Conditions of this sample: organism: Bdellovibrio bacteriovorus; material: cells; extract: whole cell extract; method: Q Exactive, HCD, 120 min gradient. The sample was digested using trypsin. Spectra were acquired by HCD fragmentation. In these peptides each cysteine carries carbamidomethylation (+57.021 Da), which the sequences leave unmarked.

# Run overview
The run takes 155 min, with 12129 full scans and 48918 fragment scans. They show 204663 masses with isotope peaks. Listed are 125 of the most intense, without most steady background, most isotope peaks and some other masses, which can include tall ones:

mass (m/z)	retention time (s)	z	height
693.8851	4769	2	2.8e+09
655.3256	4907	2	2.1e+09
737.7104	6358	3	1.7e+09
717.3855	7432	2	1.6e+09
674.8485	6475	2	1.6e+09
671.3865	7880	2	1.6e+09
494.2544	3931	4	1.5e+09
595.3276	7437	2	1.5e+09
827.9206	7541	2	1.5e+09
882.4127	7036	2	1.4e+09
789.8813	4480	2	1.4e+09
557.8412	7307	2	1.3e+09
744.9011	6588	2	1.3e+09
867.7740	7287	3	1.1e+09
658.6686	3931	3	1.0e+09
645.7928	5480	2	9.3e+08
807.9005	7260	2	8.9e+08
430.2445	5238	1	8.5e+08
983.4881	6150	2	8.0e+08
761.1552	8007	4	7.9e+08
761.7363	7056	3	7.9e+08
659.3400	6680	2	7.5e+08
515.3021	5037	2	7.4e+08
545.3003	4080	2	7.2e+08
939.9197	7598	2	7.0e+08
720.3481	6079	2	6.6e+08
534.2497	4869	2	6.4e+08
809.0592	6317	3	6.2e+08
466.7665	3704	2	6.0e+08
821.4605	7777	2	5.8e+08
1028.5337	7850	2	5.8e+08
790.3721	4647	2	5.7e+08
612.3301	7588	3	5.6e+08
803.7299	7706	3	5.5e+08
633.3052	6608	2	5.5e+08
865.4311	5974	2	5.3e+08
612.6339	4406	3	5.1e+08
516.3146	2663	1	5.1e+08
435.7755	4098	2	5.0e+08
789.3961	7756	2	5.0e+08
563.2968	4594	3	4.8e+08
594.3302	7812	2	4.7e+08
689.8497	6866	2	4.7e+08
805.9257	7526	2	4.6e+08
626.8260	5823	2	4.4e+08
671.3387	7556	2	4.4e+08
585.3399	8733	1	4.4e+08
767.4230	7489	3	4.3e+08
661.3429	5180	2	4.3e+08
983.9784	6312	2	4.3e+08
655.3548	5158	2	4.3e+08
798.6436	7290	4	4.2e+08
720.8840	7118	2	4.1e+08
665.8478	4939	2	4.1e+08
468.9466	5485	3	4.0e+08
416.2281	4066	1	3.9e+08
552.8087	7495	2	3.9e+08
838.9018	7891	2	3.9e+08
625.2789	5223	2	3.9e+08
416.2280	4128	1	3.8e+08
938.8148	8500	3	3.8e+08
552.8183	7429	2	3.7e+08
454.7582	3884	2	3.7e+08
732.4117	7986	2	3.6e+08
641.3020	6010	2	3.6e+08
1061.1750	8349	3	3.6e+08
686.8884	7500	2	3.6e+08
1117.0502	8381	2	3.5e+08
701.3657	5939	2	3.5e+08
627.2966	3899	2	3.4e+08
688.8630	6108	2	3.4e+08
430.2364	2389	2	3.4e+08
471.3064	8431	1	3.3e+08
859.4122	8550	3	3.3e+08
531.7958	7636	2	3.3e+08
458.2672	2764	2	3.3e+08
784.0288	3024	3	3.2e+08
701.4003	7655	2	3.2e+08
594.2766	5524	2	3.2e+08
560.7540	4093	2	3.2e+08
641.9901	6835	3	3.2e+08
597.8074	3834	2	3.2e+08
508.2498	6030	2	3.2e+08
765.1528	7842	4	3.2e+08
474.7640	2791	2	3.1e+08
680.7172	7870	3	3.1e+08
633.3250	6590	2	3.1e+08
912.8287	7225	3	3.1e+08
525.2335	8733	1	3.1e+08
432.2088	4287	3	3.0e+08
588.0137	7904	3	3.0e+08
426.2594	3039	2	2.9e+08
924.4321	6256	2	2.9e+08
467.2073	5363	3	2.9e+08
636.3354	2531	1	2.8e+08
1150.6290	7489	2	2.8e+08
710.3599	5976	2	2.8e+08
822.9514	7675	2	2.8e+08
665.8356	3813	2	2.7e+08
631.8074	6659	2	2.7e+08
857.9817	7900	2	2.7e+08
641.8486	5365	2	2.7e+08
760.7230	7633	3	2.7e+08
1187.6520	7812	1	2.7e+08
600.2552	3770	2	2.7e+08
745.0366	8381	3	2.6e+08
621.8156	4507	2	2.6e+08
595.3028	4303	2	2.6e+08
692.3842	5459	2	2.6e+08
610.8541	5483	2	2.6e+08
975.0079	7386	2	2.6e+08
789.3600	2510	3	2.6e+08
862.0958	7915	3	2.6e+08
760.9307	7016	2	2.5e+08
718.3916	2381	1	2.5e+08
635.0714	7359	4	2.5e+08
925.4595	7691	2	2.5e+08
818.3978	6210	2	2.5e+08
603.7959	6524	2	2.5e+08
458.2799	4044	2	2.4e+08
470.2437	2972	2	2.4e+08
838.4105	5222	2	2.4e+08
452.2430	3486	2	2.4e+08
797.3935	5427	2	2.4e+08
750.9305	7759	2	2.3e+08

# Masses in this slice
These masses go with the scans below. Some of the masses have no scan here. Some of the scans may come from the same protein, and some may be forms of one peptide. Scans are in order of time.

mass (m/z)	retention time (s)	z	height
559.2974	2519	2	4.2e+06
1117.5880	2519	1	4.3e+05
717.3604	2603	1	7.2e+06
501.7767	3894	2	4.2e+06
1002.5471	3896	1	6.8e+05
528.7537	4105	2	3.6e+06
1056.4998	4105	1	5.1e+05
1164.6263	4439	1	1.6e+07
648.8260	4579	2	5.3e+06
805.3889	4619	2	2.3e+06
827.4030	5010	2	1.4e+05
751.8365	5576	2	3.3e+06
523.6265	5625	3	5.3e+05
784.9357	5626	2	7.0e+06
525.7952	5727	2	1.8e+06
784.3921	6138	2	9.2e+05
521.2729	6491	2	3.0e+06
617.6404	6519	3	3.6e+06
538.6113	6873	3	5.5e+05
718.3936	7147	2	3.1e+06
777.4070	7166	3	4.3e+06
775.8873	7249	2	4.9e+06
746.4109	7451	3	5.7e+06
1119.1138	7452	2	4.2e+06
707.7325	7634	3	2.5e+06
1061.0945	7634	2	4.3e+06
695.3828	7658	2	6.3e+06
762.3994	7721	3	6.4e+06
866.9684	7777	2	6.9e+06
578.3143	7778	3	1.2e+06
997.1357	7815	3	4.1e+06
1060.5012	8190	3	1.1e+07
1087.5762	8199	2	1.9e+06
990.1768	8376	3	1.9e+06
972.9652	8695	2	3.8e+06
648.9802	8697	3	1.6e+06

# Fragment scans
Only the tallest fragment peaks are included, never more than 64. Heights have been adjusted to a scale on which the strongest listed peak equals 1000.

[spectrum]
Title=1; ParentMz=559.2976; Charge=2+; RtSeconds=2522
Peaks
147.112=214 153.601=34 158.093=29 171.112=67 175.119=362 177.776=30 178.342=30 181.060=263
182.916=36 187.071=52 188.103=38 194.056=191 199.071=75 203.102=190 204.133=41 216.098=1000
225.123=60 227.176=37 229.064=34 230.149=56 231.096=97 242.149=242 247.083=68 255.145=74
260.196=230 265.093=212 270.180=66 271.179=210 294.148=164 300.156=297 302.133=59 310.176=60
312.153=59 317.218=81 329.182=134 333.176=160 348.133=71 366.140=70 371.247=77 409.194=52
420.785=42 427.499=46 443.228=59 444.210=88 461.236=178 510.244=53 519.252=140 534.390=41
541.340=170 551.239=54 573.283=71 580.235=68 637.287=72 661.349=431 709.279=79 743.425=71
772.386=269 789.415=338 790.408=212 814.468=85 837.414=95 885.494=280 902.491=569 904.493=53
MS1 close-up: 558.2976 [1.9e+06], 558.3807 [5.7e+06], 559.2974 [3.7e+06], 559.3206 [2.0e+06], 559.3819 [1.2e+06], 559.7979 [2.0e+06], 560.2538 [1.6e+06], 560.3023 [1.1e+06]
Labelled peaks: 147.112 [y1], 187.071 [internal GE], 188.103 [a2], 199.071 [b2-NH3], 216.098 [b2], 242.149 [internal QL], 312.153 [b3-NH3], 329.182 [b3], 333.176 [y3], 443.228 [y4-H2O], 444.210 [y4-NH3], 461.236 [y4], 661.349 [y6], 772.386 [y7-NH3], 789.415 [y7], 902.491 [y8]
Interpretation: SQLQTVQGEK
Confidence in the match: 99%

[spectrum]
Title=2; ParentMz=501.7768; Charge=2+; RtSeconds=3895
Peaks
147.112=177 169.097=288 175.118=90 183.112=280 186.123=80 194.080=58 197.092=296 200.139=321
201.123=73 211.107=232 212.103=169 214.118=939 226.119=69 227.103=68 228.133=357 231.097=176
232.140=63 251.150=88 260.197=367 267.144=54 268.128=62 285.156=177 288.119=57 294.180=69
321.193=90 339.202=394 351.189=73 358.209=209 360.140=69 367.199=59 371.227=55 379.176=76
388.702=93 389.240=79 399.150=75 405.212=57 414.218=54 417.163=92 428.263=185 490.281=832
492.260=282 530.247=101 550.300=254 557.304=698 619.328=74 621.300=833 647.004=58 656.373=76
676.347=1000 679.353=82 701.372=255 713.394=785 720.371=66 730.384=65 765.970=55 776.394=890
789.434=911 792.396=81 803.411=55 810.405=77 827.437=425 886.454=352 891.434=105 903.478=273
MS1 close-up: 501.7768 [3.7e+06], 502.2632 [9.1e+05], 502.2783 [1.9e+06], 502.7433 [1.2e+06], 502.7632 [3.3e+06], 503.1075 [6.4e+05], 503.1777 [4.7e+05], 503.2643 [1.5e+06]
Labelled peaks: 147.112 [y1], 186.123 [a2], 197.092 [b2-NH3], 214.118 [b2], 260.197 [y2], 285.156 [internal NLG], 288.119 [internal GET], 360.140 [internal ETE], 367.199 [b4-NH3], 371.227 [y3-H2O], 389.240 [y3], 417.163 [internal GETE], 490.281 [y4], 619.328 [y5], 676.347 [y6], 789.434 [y7], 886.454 [y8-NH3], 903.478 [y8]
Interpretation: VNLGETEIK
Confidence in the match: 99%

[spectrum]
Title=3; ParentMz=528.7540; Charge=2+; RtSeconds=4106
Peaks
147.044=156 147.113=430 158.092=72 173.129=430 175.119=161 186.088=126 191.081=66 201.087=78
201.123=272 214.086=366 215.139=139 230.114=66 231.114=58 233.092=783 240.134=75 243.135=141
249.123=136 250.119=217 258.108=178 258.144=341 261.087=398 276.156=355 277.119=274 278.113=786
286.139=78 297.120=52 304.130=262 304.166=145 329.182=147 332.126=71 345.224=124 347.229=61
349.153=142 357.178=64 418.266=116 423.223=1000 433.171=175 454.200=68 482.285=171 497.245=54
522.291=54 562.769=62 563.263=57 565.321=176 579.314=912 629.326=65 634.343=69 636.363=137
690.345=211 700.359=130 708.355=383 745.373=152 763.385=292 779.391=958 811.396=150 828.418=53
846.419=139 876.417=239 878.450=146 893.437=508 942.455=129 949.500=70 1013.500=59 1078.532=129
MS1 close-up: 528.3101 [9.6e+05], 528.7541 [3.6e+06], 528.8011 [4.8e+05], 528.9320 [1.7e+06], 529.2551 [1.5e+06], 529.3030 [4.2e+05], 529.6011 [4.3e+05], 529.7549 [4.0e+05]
Labelled peaks: 147.113 [y1], 158.092 [internal NA-CO], 186.088 [internal NA], 201.087 [internal AE], 249.123 [internal FE-CO], 250.119 [a2], 258.108 [internal AEG], 258.144 [y2-H2O], 261.087 [b2-NH3], 276.156 [y2], 277.119 [internal FE], 278.113 [b2], 286.139 [internal EGV], 304.166 [internal GVF], 332.126 [b3-NH3], 349.153 [b3], 357.178 [internal AEGV], 423.223 [y3], 522.291 [y4], 579.314 [y5], 690.345 [y6-H2O], 708.355 [y6], 779.391 [y7], 876.417 [y8-NH3], 893.437 [y8]
Interpretation: YNAEGVFEK
Confidence in the match: 99%
Likely co-fragmented peptide: LSLEEANQAM[Oxidation]HGLR/3 at m/z 528.93, with 175.119 [y1], 201.123 [b2], 345.224 [y3], 482.285 [y4], 700.359 [y6], 828.418 [y7], 942.455 [y8], 1013.500 [y9]

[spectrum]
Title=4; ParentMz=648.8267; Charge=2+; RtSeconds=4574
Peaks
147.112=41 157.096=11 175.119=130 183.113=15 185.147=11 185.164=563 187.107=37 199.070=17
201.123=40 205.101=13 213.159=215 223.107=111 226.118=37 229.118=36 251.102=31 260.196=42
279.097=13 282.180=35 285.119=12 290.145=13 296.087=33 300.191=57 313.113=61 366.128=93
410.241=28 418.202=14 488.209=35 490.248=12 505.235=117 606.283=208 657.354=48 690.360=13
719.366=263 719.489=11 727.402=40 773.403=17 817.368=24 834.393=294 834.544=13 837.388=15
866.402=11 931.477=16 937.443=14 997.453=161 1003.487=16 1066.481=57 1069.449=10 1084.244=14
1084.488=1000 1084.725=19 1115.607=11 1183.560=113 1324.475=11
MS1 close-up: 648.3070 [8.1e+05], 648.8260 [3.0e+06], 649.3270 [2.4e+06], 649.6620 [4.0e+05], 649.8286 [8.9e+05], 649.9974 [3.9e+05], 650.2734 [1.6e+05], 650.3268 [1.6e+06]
Labelled peaks: 175.119 [y1], 185.164 [a2], 187.107 [internal VS], 201.123 [internal DL-CO], 213.159 [b2], 223.107 [internal SY-CO], 229.118 [internal DL], 251.102 [internal SY], 279.097 [internal YD], 282.180 [b3-H2O], 290.145 [y2], 300.191 [b3], 366.128 [internal SYD], 418.202 [y3], 488.209 [y4-NH3], 505.235 [y4], 606.283 [y5], 719.366 [y6], 817.368 [y7-NH3], 834.393 [y7], 997.453 [y8], 1066.481 [y9-H2O], 1084.488 [y9], 1183.560 [y10]
Interpretation: IVSYDLTSQDR
Confidence in the match: 99%

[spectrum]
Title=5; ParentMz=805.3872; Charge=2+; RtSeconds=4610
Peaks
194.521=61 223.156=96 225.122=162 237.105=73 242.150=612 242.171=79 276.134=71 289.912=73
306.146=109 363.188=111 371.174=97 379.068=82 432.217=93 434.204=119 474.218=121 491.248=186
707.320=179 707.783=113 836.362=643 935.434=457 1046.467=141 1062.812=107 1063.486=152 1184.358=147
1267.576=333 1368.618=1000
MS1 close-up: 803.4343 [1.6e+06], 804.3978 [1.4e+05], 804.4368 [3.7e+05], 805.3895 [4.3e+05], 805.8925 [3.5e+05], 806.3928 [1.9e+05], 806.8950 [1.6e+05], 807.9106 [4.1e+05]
Labelled peaks: 225.122 [b2-NH3], 242.150 [b2], 276.134 [internal FQ], 306.146 [internal TGF], 363.188 [y3], 434.204 [internal QTGF], 474.218 [y4-NH3], 491.248 [y4], 707.320 [y6], 836.362 [y7], 935.434 [y8], 1046.467 [y9-NH3], 1063.486 [y9], 1267.576 [y11], 1368.618 [y12]
Interpretation: LQTGFQVETDQTDK
Confidence in the match: 99%

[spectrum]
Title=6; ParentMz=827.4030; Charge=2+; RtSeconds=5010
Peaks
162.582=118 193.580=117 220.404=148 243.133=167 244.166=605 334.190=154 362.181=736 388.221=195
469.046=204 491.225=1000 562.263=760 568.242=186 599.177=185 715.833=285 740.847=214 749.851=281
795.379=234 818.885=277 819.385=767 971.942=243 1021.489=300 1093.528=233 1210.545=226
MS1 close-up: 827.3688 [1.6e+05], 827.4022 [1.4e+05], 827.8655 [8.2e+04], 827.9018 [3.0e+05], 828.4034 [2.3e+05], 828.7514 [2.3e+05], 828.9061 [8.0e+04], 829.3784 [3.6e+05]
Labelled peaks: 244.166 [y2], 334.190 [a3], 362.181 [b3], 388.221 [y4], 491.225 [b4], 562.263 [b5], 818.885 [p-NH3++], 1021.489 [y10]
Interpretation: [Gln->pyro-Glu]-QIHEAAGESFNVGSPK
Confidence in the match: 90%

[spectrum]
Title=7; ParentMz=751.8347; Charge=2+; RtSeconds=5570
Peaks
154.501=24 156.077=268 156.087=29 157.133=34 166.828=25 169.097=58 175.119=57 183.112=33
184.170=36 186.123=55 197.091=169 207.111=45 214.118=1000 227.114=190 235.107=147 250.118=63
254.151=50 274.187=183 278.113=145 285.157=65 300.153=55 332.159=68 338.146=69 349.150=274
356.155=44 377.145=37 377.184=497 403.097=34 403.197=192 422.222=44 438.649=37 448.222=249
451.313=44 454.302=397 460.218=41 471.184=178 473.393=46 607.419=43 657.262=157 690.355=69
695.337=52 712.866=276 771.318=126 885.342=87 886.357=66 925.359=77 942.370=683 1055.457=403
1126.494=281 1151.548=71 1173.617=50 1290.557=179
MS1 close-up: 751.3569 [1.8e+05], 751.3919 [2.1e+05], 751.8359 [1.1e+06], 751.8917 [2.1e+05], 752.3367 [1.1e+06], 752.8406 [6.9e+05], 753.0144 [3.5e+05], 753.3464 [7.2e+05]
Labelled peaks: 156.077 [y1], 186.123 [a2], 197.091 [b2-NH3], 207.111 [internal YA-CO], 214.118 [b2], 227.114 [y2], 235.107 [internal YA], 250.118 [internal NY-CO], 278.113 [internal NY], 285.157 [internal IGN], 338.146 [y3-H2O], 349.150 [internal NYA], 356.155 [y3], 377.184 [b3], 448.222 [b4], 471.184 [y4], 657.262 [y5], 771.318 [y6], 885.342 [y7], 942.370 [y8], 1055.457 [y9], 1126.494 [y10]
Interpretation: VNYAIGNNWDEAH
Confidence in the match: 99%

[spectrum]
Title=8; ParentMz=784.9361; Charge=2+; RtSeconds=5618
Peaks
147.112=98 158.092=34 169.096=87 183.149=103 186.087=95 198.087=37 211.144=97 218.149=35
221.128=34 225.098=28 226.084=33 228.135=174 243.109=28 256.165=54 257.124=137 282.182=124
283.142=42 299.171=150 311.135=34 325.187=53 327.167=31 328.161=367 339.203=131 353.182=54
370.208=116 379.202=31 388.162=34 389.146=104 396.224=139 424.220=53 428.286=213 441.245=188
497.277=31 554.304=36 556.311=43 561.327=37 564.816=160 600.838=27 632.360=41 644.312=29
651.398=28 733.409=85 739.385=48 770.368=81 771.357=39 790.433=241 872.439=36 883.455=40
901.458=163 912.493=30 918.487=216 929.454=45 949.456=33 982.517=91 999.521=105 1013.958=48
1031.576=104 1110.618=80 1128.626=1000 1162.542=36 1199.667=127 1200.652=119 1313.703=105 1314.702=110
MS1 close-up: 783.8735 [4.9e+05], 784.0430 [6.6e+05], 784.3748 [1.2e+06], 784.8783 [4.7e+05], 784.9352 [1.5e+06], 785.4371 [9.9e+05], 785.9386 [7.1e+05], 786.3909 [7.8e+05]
Labelled peaks: 147.112 [y1], 158.092 [internal NA-CO], 169.096 [internal AP], 183.149 [internal PI-CO], 186.087 [internal NA], 211.144 [internal PI], 228.135 [internal IN], 256.165 [b3], 282.182 [internal API], 283.142 [internal NAP], 299.171 [internal AIN], 339.203 [internal PIQ], 353.182 [b4-NH3], 370.208 [b4], 396.224 [internal INAP], 424.220 [b5-NH3], 441.245 [b5], 561.327 [y5], 564.816 [y11++], 632.360 [y6], 733.409 [y7], 790.433 [y8], 901.458 [y9-NH3], 918.487 [y9], 1031.576 [y10], 1110.618 [y11-H2O], 1128.626 [y11], 1199.667 [y12], 1313.703 [y13], 1314.702 [y13 isotope]
Interpretation: AAINAPIQGTASDLVK
Confidence in the match: 99%

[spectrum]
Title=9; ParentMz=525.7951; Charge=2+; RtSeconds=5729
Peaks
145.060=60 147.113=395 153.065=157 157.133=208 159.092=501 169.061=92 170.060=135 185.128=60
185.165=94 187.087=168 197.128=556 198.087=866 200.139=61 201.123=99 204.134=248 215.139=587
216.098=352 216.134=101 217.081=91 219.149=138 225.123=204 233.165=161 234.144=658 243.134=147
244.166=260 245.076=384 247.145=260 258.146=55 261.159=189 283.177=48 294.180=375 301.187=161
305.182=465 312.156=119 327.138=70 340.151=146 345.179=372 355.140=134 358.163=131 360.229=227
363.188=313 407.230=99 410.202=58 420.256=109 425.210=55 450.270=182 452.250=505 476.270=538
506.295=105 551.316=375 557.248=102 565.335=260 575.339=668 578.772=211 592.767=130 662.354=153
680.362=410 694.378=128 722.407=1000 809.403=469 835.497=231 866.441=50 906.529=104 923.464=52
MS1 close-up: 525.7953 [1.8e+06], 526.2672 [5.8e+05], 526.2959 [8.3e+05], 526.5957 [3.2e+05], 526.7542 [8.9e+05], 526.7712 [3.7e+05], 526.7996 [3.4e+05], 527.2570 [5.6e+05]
Labelled peaks: 145.060 [b2], 147.113 [y1], 198.087 [b3-H2O], 216.098 [b3], 216.134 [y2-H2O], 234.144 [y2], 345.179 [y3-H2O], 360.229 [internal LFV], 363.188 [y3], 476.270 [y4], 575.339 [y5], 722.407 [y6], 835.497 [y7], 906.529 [y8]
Interpretation: GSALFVIESK
Confidence in the match: 99%
Likely co-fragmented peptide: EIDEIFTGK/2 at m/z 526.27, with 204.134 [y2], 243.134 [b2], 305.182 [y3], 358.163 [b3], 452.250 [y4], 565.335 [y5], 694.378 [y6], 809.403 [y7]

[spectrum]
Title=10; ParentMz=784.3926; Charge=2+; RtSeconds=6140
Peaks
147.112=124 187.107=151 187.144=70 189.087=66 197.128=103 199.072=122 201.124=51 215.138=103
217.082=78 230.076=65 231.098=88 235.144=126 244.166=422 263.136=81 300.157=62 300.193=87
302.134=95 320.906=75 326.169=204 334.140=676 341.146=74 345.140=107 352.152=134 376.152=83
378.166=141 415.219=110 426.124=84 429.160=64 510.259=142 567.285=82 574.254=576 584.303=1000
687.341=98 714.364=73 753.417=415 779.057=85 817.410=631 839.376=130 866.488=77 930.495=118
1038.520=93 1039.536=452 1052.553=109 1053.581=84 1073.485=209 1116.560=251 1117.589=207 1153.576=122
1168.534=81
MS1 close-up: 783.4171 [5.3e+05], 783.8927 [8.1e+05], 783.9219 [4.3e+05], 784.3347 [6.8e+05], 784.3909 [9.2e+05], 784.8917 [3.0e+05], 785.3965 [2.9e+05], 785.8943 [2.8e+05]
Labelled peaks: 147.112 [y1], 189.087 [b2], 244.166 [y2], 300.157 [internal DAL], 326.169 [internal IDP], 334.140 [b3-H2O], 352.152 [b3], 376.152 [internal M[Oxidation]ID], 378.166 [internal YVD], 574.254 [internal PTM[Oxidation]ID], 753.417 [y7-CH4SO], 817.410 [y7], 930.495 [y8], 1116.560 [y10]
Interpretation: STYVDALPTM[Oxidation]IDPK selected as M+1
Confidence in the match: 99%

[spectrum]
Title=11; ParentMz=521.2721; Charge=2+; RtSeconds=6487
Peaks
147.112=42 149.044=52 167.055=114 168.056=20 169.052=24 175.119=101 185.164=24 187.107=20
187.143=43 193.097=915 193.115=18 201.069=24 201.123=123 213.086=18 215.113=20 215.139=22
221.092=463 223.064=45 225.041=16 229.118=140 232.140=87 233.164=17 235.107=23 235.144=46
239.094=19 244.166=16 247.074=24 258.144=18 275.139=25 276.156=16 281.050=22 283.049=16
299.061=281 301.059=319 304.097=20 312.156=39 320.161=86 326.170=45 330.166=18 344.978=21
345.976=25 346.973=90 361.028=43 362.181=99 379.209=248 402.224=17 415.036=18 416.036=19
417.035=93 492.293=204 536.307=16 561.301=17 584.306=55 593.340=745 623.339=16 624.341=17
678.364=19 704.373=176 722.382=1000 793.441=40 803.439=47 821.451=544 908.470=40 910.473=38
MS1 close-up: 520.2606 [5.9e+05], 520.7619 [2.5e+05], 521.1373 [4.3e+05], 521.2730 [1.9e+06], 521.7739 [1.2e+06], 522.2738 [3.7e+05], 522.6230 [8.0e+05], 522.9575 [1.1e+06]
Labelled peaks: 175.119 [y1], 187.143 [internal TL-CO], 193.097 [a2], 201.123 [internal VE-CO], 215.113 [y2-NH3], 215.139 [internal TL], 221.092 [b2], 229.118 [internal VE], 232.140 [y2], 312.156 [internal VET-H2O], 320.161 [b3], 330.166 [internal VET], 362.181 [y3-NH3], 379.209 [y3], 402.224 [y7-H2O++], 492.293 [y4], 593.340 [y5], 704.373 [y6-H2O], 722.382 [y6], 803.439 [y7-H2O], 821.451 [y7]
Interpretation: GYVETLFGR
Confidence in the match: 99%

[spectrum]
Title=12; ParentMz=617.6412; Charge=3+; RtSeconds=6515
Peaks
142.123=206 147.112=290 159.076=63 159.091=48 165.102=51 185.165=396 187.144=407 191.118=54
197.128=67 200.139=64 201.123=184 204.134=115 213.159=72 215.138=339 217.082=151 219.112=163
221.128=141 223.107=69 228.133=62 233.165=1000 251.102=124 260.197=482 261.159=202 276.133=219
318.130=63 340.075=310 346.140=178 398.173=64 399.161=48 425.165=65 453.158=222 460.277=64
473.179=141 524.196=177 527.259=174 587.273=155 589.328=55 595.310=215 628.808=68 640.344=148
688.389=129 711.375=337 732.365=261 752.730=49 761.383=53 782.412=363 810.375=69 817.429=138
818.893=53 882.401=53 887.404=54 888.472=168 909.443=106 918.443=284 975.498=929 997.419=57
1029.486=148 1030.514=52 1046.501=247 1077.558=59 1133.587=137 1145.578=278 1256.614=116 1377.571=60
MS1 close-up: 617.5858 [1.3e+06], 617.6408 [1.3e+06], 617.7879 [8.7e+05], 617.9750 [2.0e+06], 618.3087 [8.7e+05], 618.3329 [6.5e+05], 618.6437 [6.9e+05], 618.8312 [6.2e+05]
Labelled peaks: 147.112 [y1], 159.091 [W immonium], 187.144 [a2], 197.128 [b2-H2O], 215.138 [b2], 260.197 [y2], 318.130 [internal TDT], 473.179 [internal HGYD], 595.310 [y5], 628.808 [b10++], 732.365 [y6], 761.383 [y12++], 810.375 [y13-NH3++], 818.893 [y13++], 918.443 [y7], 1029.486 [y8-NH3], 1046.501 [y8], 1145.578 [y9], 1256.614 [b10]
Interpretation: LTDTFQVQWHGYDLK
Confidence in the match: 99%

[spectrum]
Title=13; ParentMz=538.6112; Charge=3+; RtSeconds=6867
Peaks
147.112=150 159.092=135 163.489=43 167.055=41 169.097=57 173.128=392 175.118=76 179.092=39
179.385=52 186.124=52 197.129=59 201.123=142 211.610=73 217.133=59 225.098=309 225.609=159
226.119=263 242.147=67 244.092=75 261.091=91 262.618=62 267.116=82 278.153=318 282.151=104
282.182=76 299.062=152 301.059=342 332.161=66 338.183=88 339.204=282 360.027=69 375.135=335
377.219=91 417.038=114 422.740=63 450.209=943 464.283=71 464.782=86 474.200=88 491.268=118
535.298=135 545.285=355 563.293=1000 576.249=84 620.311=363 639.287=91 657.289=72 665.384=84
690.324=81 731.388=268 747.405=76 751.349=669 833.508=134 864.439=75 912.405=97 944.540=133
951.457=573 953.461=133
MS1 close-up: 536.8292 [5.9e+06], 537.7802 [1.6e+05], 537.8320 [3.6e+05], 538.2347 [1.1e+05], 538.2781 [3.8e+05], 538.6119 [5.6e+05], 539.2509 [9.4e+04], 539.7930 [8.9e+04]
Labelled peaks: 147.112 [y1], 173.128 [internal SI-CO], 201.123 [internal SI], 225.098 [b2], 225.609 [b4++], 226.119 [internal PQ], 244.092 [internal EN], 261.091 [internal ME], 278.153 [y2], 282.151 [b5++], 332.161 [internal SIM], 339.204 [internal PQL], 375.135 [internal MEN], 377.219 [y3], 422.740 [b8-H2O++], 450.209 [b4], 474.200 [internal MENV], 491.268 [y4], 535.298 [a5], 545.285 [b5-H2O], 563.293 [b5], 620.311 [y5], 731.388 [b7-H2O], 751.349 [y6], 864.439 [y7], 951.457 [y8]
Interpretation: HSPQLVSIMENVMK selected as M+1
Confidence in the match: 99%

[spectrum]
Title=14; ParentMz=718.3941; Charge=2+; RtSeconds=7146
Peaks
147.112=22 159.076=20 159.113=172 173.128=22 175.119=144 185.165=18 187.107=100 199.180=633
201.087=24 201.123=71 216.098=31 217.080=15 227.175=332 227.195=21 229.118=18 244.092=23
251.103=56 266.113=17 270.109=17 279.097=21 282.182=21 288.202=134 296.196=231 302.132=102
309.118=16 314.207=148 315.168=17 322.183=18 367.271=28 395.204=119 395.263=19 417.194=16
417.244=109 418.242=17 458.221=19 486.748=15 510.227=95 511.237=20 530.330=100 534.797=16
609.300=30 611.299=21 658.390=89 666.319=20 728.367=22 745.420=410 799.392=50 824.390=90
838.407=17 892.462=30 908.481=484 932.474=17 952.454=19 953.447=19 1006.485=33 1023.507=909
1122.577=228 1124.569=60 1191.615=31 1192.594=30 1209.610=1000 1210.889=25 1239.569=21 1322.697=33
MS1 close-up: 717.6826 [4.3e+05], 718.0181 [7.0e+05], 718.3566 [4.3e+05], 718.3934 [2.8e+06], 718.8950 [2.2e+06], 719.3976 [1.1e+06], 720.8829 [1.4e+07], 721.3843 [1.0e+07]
Labelled peaks: 159.113 [internal SV-CO], 173.128 [internal LS-CO], 175.119 [y1], 187.107 [internal SV], 199.180 [a2], 201.123 [internal LS], 216.098 [internal SQ], 227.175 [b2], 251.103 [internal YS], 279.097 [internal DY], 288.202 [y2], 296.196 [b3-H2O], 302.132 [internal SVD], 314.207 [b3], 395.263 [b4-H2O], 417.244 [y3], 458.221 [internal SQIE], 530.330 [y4], 658.390 [y5], 745.420 [y6], 908.481 [y7], 1006.485 [y8-NH3], 1023.507 [y8], 1122.577 [y9], 1192.594 [y10-NH3], 1209.610 [y10], 1322.697 [y11]
Interpretation: LLSVDYSQIELR
Confidence in the match: 99%

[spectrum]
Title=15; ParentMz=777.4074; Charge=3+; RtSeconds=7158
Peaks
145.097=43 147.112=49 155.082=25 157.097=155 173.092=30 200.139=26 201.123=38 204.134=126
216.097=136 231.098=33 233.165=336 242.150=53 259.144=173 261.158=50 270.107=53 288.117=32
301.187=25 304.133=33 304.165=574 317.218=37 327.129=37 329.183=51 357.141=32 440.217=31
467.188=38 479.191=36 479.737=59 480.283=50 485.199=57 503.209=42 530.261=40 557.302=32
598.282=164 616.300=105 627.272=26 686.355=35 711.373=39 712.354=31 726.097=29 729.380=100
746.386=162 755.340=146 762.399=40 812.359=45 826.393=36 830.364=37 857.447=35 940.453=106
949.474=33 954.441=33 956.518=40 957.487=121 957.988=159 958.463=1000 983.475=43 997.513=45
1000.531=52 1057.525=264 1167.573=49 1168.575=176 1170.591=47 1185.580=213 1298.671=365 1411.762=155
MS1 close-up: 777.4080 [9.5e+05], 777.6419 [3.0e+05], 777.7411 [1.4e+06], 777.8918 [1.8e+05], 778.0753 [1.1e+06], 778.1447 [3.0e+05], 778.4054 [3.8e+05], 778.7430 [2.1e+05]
Labelled peaks: 147.112 [y1], 157.097 [b2], 204.134 [y2], 216.097 [internal SQ], 231.098 [internal TE], 233.165 [internal FI-CO], 242.150 [internal QI], 261.158 [internal FI], 270.107 [internal GTE-H2O], 288.117 [internal GTE], 304.165 [b3], 317.218 [y3], 329.183 [internal SQI], 479.191 [internal PDHE], 479.737 [y8++], 480.283 [y4], 557.302 [b6-H2O], 686.355 [b7-H2O], 746.386 [y6], 755.340 [internal PDHEYL], 940.453 [y8-H2O], 957.487 [y17++], 957.988 [y17++ isotope], 958.463 [y8], 1057.525 [y9], 1167.573 [y10-H2O], 1168.575 [y10-NH3], 1185.580 [y10], 1298.671 [y11], 1411.762 [y12]
Interpretation: GVFIGTESQIIQVPDHEYLGK
Confidence in the match: 99%

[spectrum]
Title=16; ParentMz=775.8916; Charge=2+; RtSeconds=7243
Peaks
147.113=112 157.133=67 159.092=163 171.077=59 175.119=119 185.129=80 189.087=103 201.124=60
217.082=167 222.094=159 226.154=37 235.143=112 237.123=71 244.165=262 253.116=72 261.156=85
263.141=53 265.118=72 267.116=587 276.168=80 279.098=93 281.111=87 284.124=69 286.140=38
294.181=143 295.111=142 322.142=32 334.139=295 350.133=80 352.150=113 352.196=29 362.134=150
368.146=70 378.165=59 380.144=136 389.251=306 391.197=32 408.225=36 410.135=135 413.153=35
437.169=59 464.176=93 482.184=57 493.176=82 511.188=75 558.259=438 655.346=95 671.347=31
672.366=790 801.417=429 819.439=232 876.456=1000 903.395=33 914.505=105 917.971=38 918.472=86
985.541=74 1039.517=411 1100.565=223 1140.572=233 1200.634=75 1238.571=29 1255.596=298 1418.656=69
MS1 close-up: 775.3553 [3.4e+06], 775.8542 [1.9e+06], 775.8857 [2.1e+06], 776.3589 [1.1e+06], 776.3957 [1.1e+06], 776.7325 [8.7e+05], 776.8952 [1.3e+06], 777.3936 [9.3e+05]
Labelled peaks: 147.113 [y1], 171.077 [b2-H2O], 189.087 [b2], 226.154 [y2-H2O], 244.165 [y2], 334.139 [b3-H2O], 352.150 [b3], 801.417 [y7], 914.505 [y8], 985.541 [y9], 1100.565 [y10]
Interpretation: STYVDALPTMIDPK
Confidence in the match: 99%
Likely co-fragmented peptide: MYDTYGFPADLTR/2 at m/z 775.35, with 175.119 [y1], 276.168 [y2], 295.111 [b2], 389.251 [y3], 410.135 [b3], 511.188 [b4], 672.366 [y6], 819.439 [y7], 876.456 [y8], 1039.517 [y9], 1140.572 [y10], 1255.596 [y11], 1418.656 [y12]

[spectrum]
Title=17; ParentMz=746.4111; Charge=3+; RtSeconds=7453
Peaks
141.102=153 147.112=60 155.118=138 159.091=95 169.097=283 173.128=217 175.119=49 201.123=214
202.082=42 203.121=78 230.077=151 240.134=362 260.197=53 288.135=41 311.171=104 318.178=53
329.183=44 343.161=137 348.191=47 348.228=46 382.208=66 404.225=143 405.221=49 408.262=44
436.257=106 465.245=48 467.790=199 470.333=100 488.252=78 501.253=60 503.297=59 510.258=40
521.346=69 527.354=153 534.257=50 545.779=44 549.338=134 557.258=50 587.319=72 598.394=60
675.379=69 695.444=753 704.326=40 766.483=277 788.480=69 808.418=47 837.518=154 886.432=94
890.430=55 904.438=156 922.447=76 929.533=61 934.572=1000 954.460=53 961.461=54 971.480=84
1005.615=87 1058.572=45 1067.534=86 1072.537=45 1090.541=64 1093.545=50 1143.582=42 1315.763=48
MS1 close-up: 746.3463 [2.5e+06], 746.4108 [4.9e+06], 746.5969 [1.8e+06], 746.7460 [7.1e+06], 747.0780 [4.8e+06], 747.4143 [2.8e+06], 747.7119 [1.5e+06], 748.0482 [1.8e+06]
Labelled peaks: 141.102 [internal PA-CO], 147.112 [y1], 169.097 [internal PA], 173.128 [a2], 201.123 [b2], 240.134 [internal PAA], 260.197 [y2], 311.171 [internal PAAA], 348.191 [b3], 348.228 [y7++], 382.208 [internal PAAAA], 436.257 [internal PAGPL], 465.245 [internal PAAPAG], 467.790 [y10++], 470.333 [y4], 488.252 [b5-H2O], 527.354 [y5], 549.338 [internal PAGPLI], 587.319 [b6-H2O], 598.394 [y6], 695.444 [y7], 766.483 [y8], 837.518 [y9], 904.438 [b9-H2O], 922.447 [b9], 934.572 [y10], 1005.615 [y11], 1072.537 [b11-H2O], 1090.541 [b11], 1315.763 [y15]
Interpretation: SLFGTVDTTPAAAAPAAPAGPLIK
Confidence in the match: 99%

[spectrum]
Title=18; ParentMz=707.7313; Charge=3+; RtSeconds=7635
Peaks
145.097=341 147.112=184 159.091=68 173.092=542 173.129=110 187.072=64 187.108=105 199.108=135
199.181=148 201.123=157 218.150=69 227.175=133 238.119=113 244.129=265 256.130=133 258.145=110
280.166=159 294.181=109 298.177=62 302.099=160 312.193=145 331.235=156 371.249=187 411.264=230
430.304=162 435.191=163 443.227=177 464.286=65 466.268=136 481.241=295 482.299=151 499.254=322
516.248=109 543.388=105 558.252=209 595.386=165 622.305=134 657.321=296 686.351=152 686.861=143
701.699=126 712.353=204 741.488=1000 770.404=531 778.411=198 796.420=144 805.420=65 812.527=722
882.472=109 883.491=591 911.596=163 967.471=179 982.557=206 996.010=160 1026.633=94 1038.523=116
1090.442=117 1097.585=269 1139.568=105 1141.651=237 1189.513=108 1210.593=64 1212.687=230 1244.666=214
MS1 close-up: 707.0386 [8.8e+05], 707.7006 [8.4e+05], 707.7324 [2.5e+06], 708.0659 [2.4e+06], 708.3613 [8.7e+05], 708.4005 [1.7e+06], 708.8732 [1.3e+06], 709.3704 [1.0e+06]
Labelled peaks: 145.097 [a2], 147.112 [y1], 173.092 [b2], 187.072 [internal AD], 199.108 [internal PT], 201.123 [y2-NH3], 218.150 [y2], 238.119 [internal APS-H2O], 244.129 [b3], 256.130 [internal APS], 280.166 [internal PLS-H2O], 294.181 [internal PTI-H2O], 298.177 [internal PLS], 302.099 [internal ADD], 312.193 [internal PTI], 331.235 [y3], 371.249 [y7++], 411.264 [internal PLSI], 430.304 [y4], 466.268 [internal PSAPL], 481.241 [b6-H2O], 482.299 [internal PLSIA], 499.254 [b6], 543.388 [y5], 595.386 [internal PTIVIA], 741.488 [y7], 778.411 [b9-H2O], 796.420 [b9], 812.527 [y8], 911.596 [y9], 1026.633 [y10], 1141.651 [y11], 1210.593 [b13], 1212.687 [y12]
Interpretation: TAAPSAPLSIADDVAPTIVIAK
Confidence in the match: 99%

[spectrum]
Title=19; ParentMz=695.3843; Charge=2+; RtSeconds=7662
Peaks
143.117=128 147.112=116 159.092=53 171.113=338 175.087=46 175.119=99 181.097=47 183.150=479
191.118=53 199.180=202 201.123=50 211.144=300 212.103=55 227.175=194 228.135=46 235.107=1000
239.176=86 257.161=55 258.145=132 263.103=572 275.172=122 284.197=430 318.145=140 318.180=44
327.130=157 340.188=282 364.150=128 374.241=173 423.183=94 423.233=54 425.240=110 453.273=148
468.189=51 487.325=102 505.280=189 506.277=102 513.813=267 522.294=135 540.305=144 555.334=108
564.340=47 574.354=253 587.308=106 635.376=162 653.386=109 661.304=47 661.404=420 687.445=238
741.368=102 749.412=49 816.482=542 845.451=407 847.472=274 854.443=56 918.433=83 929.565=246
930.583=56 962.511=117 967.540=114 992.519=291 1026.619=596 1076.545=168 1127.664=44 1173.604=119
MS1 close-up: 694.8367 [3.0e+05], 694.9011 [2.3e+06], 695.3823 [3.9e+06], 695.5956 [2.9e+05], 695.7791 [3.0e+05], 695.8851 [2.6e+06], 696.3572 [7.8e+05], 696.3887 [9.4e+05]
Labelled peaks: 147.112 [y1], 183.150 [internal PI-CO], 201.123 [internal LS], 211.144 [internal PI], 228.135 [internal VQ], 235.107 [a2], 257.161 [y2-H2O], 258.145 [y2-NH3], 263.103 [b2], 275.172 [y2], 340.188 [internal PIE], 364.150 [b3], 374.241 [y3], 453.273 [internal PIEL], 487.325 [y4], 513.813 [y9++], 540.305 [internal PIELS], 555.334 [y10-H2O++], 564.340 [y10++], 574.354 [y5], 653.386 [internal PIELSI], 687.445 [y6], 816.482 [y7], 929.565 [y8], 1026.619 [y9], 1127.664 [y10]
Interpretation: DFTPIELSIVQK
Confidence in the match: 99%

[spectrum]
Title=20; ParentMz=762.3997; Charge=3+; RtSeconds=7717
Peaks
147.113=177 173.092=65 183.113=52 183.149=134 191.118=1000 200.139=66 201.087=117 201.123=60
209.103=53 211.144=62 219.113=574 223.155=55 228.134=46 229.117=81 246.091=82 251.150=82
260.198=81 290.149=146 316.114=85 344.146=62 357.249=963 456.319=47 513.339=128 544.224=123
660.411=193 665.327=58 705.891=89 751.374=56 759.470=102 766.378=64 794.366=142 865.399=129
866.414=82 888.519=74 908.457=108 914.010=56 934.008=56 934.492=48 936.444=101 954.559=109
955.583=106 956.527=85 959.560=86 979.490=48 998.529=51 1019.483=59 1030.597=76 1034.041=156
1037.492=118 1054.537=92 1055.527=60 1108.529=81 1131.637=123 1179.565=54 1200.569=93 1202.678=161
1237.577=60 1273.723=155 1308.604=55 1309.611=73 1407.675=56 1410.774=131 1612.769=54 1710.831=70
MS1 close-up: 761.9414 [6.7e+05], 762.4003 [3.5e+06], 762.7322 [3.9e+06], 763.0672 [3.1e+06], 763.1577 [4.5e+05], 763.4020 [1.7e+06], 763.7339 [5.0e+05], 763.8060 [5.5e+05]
Labelled peaks: 147.113 [y1], 173.092 [internal AT], 183.149 [internal PL-CO], 191.118 [a2], 201.087 [internal AE], 201.123 [internal DL-CO], 209.103 [internal HA], 211.144 [internal PL], 219.113 [b2], 223.155 [internal IH-CO], 229.117 [internal DL], 251.150 [internal IH], 260.198 [y2], 290.149 [b3], 316.114 [internal AED], 344.146 [internal DLD], 357.249 [y3], 456.319 [y4], 513.339 [y5], 660.411 [y6], 705.891 [y14++], 759.470 [y7], 888.519 [y8], 934.008 [y18++], 959.560 [y9], 998.529 [y19++], 1030.597 [y10], 1034.041 [y20++], 1131.637 [y11], 1202.678 [y12], 1237.577 [b12-H2O], 1273.723 [y13], 1308.604 [b13-H2O], 1309.611 [b13-H2O isotope], 1410.774 [y14]
Interpretation: AFAEDLDIHAATAAEVFGVPLK
Confidence in the match: 99%

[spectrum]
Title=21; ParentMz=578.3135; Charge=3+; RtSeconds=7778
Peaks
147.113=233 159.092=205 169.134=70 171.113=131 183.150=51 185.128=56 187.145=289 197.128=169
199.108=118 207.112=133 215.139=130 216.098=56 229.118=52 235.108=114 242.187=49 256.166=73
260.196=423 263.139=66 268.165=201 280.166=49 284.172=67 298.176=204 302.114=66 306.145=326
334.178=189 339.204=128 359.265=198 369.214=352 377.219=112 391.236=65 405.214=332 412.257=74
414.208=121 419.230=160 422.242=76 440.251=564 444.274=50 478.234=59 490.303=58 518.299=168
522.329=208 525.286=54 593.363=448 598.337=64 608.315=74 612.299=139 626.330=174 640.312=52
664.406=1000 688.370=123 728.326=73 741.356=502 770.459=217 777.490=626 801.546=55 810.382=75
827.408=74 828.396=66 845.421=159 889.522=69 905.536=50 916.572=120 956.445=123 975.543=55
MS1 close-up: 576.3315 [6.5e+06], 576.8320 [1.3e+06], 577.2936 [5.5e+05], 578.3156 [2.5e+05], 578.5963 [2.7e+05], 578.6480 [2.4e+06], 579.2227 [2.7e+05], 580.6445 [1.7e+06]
Labelled peaks: 147.113 [y1], 159.092 [W immonium], 169.134 [internal PV-CO], 171.113 [a2], 185.128 [internal LA], 197.128 [internal PV], 199.108 [b2], 207.112 [internal AY-CO], 216.098 [internal SQ], 235.108 [internal AY], 242.187 [y2-H2O], 256.166 [internal LAA], 260.196 [y2], 263.139 [internal YV], 268.165 [internal PVA], 280.166 [b3-H2O], 298.176 [b3], 302.114 [internal WD], 306.145 [internal AAY], 334.178 [internal AYV], 339.204 [internal PVAA], 359.265 [y3], 369.214 [b4], 405.214 [internal AAYV], 412.257 [a5], 419.230 [internal LAAY], 422.242 [b5-H2O], 440.251 [b5], 522.329 [y4], 593.363 [y5], 598.337 [a6], 608.315 [b6-H2O], 626.330 [b6], 640.312 [internal PVAAWD], 664.406 [y6], 741.356 [b7], 777.490 [y7], 810.382 [b8-H2O], 828.396 [b8], 956.445 [b9], 975.543 [y9-NH3]
Interpretation: TPVAAWDSQLAAYVLK
Confidence in the match: 90%

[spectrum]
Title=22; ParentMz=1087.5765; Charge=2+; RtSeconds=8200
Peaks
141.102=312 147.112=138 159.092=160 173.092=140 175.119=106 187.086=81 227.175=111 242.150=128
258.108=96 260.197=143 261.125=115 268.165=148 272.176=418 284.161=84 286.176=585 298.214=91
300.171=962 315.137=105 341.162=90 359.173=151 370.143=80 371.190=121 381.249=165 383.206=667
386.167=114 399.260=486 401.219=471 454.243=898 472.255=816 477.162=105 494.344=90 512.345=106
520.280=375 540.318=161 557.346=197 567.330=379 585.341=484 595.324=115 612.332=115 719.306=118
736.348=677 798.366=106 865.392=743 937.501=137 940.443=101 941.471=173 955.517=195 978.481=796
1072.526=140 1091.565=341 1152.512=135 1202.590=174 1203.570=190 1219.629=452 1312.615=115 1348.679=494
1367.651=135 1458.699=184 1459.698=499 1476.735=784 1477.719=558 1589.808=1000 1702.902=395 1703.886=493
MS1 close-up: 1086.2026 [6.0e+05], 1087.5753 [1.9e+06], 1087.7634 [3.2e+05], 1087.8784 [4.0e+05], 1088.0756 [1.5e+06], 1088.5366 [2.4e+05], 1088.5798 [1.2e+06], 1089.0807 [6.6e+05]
Labelled peaks: 147.112 [y1], 159.092 [W immonium], 173.092 [internal TA], 227.175 [internal II], 242.150 [internal IQ], 258.108 [internal QE], 260.197 [y2], 268.165 [internal TAI-H2O], 272.176 [a2], 286.176 [internal TAI], 298.214 [internal AII], 300.171 [b2], 341.162 [internal WTA-H2O], 359.173 [internal WTA], 371.190 [internal IQE], 383.206 [b3-H2O], 386.167 [internal QEQ], 399.260 [internal TAII], 401.219 [b3], 454.243 [b4-H2O], 472.255 [b4], 477.162 [internal ETDM], 520.280 [y4], 557.346 [a5], 567.330 [b5-H2O], 585.341 [b5], 736.348 [y6], 865.392 [y7], 937.501 [b8-H2O], 955.517 [b8], 978.481 [y8], 1091.565 [y9], 1202.590 [y10-NH3], 1219.629 [y10], 1348.679 [y11], 1458.699 [y12-H2O], 1459.698 [y12-NH3], 1476.735 [y12], 1589.808 [y13], 1702.902 [y14]
Interpretation: LWTAIIQEQLLETDMEIK
Confidence in the match: 99%

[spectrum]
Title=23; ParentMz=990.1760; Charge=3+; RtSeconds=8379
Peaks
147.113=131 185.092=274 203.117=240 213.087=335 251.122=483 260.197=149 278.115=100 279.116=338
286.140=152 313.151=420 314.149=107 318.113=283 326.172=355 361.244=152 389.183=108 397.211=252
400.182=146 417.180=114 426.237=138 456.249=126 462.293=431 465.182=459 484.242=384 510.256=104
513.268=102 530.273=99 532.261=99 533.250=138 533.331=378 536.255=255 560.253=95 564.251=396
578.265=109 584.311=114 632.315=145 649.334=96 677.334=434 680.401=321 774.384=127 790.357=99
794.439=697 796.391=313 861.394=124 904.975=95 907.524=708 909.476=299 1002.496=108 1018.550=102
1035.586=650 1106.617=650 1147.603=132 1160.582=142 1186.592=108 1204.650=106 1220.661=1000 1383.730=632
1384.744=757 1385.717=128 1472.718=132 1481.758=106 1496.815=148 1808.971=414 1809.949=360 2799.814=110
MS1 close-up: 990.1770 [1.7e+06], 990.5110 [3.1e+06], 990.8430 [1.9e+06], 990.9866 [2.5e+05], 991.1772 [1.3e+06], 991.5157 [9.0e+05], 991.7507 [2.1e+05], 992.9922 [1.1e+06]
Labelled peaks: 147.113 [y1], 185.092 [internal SP], 213.087 [internal PD], 251.122 [a2], 260.197 [y2], 278.115 [internal YN], 279.116 [b2], 286.140 [internal ADV], 313.151 [internal PSQ], 314.149 [internal NAQ], 318.113 [internal MAD], 326.172 [internal LPD], 361.244 [y3], 397.211 [internal PDLA], 400.182 [internal SPSQ], 417.180 [internal MADV], 426.237 [internal PSQL], 462.293 [y4], 465.182 [b4], 484.242 [internal PDLAS], 533.331 [y5], 536.255 [a5], 564.251 [b5], 677.334 [b6], 680.401 [y6], 774.384 [b7], 794.439 [y7], 904.975 [y16++], 907.524 [y8], 1002.496 [b9], 1018.550 [y9-NH3], 1035.586 [y9], 1106.617 [y10], 1160.582 [b11], 1220.661 [y11], 1383.730 [y12], 1384.744 [y12 isotope], 1472.718 [b14], 1496.815 [y13], 1808.971 [y16]
Interpretation: FMADVLPDLASPSQLYNAQLNFATTLK
Confidence in the match: 99%

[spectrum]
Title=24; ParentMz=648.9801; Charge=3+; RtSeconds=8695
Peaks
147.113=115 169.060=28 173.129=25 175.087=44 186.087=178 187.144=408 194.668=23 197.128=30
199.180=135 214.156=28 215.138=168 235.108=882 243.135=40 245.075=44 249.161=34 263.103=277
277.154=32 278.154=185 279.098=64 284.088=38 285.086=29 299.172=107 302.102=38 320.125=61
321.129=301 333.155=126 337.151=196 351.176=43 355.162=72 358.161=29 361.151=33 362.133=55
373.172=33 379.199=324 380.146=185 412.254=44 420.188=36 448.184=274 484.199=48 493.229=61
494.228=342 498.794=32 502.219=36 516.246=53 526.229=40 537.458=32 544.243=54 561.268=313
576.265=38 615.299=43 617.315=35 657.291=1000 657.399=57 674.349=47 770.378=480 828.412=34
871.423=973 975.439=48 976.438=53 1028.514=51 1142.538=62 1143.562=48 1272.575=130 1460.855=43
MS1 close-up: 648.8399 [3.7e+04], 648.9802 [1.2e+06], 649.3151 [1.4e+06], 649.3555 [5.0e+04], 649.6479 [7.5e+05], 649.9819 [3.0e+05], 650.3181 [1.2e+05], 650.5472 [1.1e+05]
Labelled peaks: 147.113 [y1], 186.087 [internal GQ], 187.144 [internal TL-CO], 197.128 [internal TL-H2O], 215.138 [internal TL], 235.108 [a2], 243.135 [internal IE], 245.075 [internal ED], 249.161 [internal LY-CO], 263.103 [b2], 277.154 [internal LY], 278.154 [y2], 279.098 [internal YD], 299.172 [internal GQL], 320.125 [b3], 333.155 [internal FGQ], 358.161 [internal IED], 362.133 [internal YDT-H2O], 373.172 [internal DGVT], 379.199 [y3], 380.146 [internal YDT], 412.254 [internal GQLI], 420.188 [a4], 448.184 [b4], 493.229 [internal TLYD], 494.228 [y4], 544.243 [b5-NH3], 561.268 [b5], 657.291 [y5], 674.349 [b6], 770.378 [y6], 871.423 [y7], 975.439 [b9], 976.438 [b9 isotope], 1142.538 [y10]
Interpretation: DFGQLIEDGVTLYDTMK
Confidence in the match: 99%

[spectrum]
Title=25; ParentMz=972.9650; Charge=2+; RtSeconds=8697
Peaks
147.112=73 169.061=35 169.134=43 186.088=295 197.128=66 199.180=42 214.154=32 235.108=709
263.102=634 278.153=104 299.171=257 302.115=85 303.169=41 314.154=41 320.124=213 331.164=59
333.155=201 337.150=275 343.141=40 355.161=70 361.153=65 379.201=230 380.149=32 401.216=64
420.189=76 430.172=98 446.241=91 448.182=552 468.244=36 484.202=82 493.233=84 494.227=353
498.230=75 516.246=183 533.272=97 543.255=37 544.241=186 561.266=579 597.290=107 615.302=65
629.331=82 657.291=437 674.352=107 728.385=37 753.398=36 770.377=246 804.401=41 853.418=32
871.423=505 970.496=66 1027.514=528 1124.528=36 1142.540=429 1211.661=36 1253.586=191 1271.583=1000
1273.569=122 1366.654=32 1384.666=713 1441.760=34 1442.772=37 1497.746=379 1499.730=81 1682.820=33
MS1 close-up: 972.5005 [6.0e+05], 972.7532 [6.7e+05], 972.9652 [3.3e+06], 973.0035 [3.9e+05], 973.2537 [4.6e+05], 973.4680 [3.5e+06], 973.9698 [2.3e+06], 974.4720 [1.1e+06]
The same neutral mass as scan 24, at another charge and at about the same time. The peaks in common include scan 24's y1, y2, y3, y4, y5, y6, y7 and y10.
Labelled peaks: 147.112 [y1], 186.088 [internal GQ], 235.108 [a2], 263.102 [b2], 278.153 [y2], 299.171 [internal GQL], 302.115 [b3-H2O], 320.124 [b3], 333.155 [internal FGQ], 379.201 [y3], 420.189 [a4], 430.172 [b4-H2O], 446.241 [internal FGQL], 448.182 [b4], 493.233 [internal TLYD], 494.227 [y4], 533.272 [a5], 543.255 [b5-H2O], 544.241 [b5-NH3], 561.266 [b5], 657.291 [y5], 674.352 [b6], 770.377 [y6], 804.401 [y14-H2O++], 853.418 [y7-H2O], 871.423 [y7], 970.496 [y8], 1027.514 [y9], 1124.528 [y10-H2O], 1142.540 [y10], 1271.583 [y11], 1366.654 [y12-H2O], 1384.666 [y12], 1497.746 [y13], 1682.820 [y15]
Interpretation: DFGQLIEDGVTLYDTMK
Confidence in the match: 99%

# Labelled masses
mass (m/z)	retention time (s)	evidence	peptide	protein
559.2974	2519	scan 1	SQLQTVQGEK	polA
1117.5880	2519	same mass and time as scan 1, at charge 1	SQLQTVQGEK	polA
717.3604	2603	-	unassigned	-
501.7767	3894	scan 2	VNLGETEIK	fliM
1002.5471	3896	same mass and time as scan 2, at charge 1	VNLGETEIK	fliM
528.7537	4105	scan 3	YNAEGVFEK	polA
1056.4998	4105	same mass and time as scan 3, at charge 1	YNAEGVFEK	polA
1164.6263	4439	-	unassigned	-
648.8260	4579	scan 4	IVSYDLTSQDR	fliM
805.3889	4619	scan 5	LQTGFQVETDQTDK	fliM
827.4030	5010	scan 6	[Gln->pyro-Glu]-QIHEAAGESFNVGSPK	polA
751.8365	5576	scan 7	VNYAIGNNWDEAH	polA
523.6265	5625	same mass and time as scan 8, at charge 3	AAINAPIQGTASDLVK	polA
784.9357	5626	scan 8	AAINAPIQGTASDLVK	polA
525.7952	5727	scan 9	GSALFVIESK	fliM
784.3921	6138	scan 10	STYVDALPTM[Oxidation]IDPK selected as M+1	polA
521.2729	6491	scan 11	GYVETLFGR	polA
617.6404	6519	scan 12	LTDTFQVQWHGYDLK	polA
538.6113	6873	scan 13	HSPQLVSIMENVMK selected as M+1	polA
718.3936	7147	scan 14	LLSVDYSQIELR	polA
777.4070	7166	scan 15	GVFIGTESQIIQVPDHEYLGK	polA
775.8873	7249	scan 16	STYVDALPTMIDPK	polA
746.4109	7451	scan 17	SLFGTVDTTPAAAAPAAPAGPLIK	polA
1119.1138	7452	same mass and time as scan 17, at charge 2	SLFGTVDTTPAAAAPAAPAGPLIK	polA
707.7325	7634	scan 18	TAAPSAPLSIADDVAPTIVIAK	polA
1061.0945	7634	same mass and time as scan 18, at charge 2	TAAPSAPLSIADDVAPTIVIAK	polA
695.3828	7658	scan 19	DFTPIELSIVQK	fliM
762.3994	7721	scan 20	AFAEDLDIHAATAAEVFGVPLK	polA
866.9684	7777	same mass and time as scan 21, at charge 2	TPVAAWDSQLAAYVLK	polA
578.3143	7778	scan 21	TPVAAWDSQLAAYVLK	polA
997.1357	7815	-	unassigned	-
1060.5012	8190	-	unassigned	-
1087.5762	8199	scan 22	LWTAIIQEQLLETDMEIK	fliM
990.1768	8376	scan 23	FMADVLPDLASPSQLYNAQLNFATTLK	polA
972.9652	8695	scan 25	DFGQLIEDGVTLYDTMK	polA
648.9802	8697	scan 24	DFGQLIEDGVTLYDTMK	polA

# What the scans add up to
- Scans 1, 3, 6, 7, 8, 10, 11, 12, 13, 14, 15, 16, 17, 18, 20, 21, 23, 24 and 25: 17 peptides of DNA polymerase I (polA, Q6MPP6). These scans cover residues 135-151, 155-163, 279-324, 357-392, 402-417, 431-467, 512-527, 578-591, 641-652, 666-687, 753-761, 782-797, 831-844 and 851-863 of its 863 residues.
- Scans 2, 4, 5, 9, 19 and 22: 6 peptides of Flagellar motor switch protein FliM (fliM, Q6MI46). These scans cover residues 43-53, 120-129, 153-164, 238-251 and 253-279 of its 333 residues.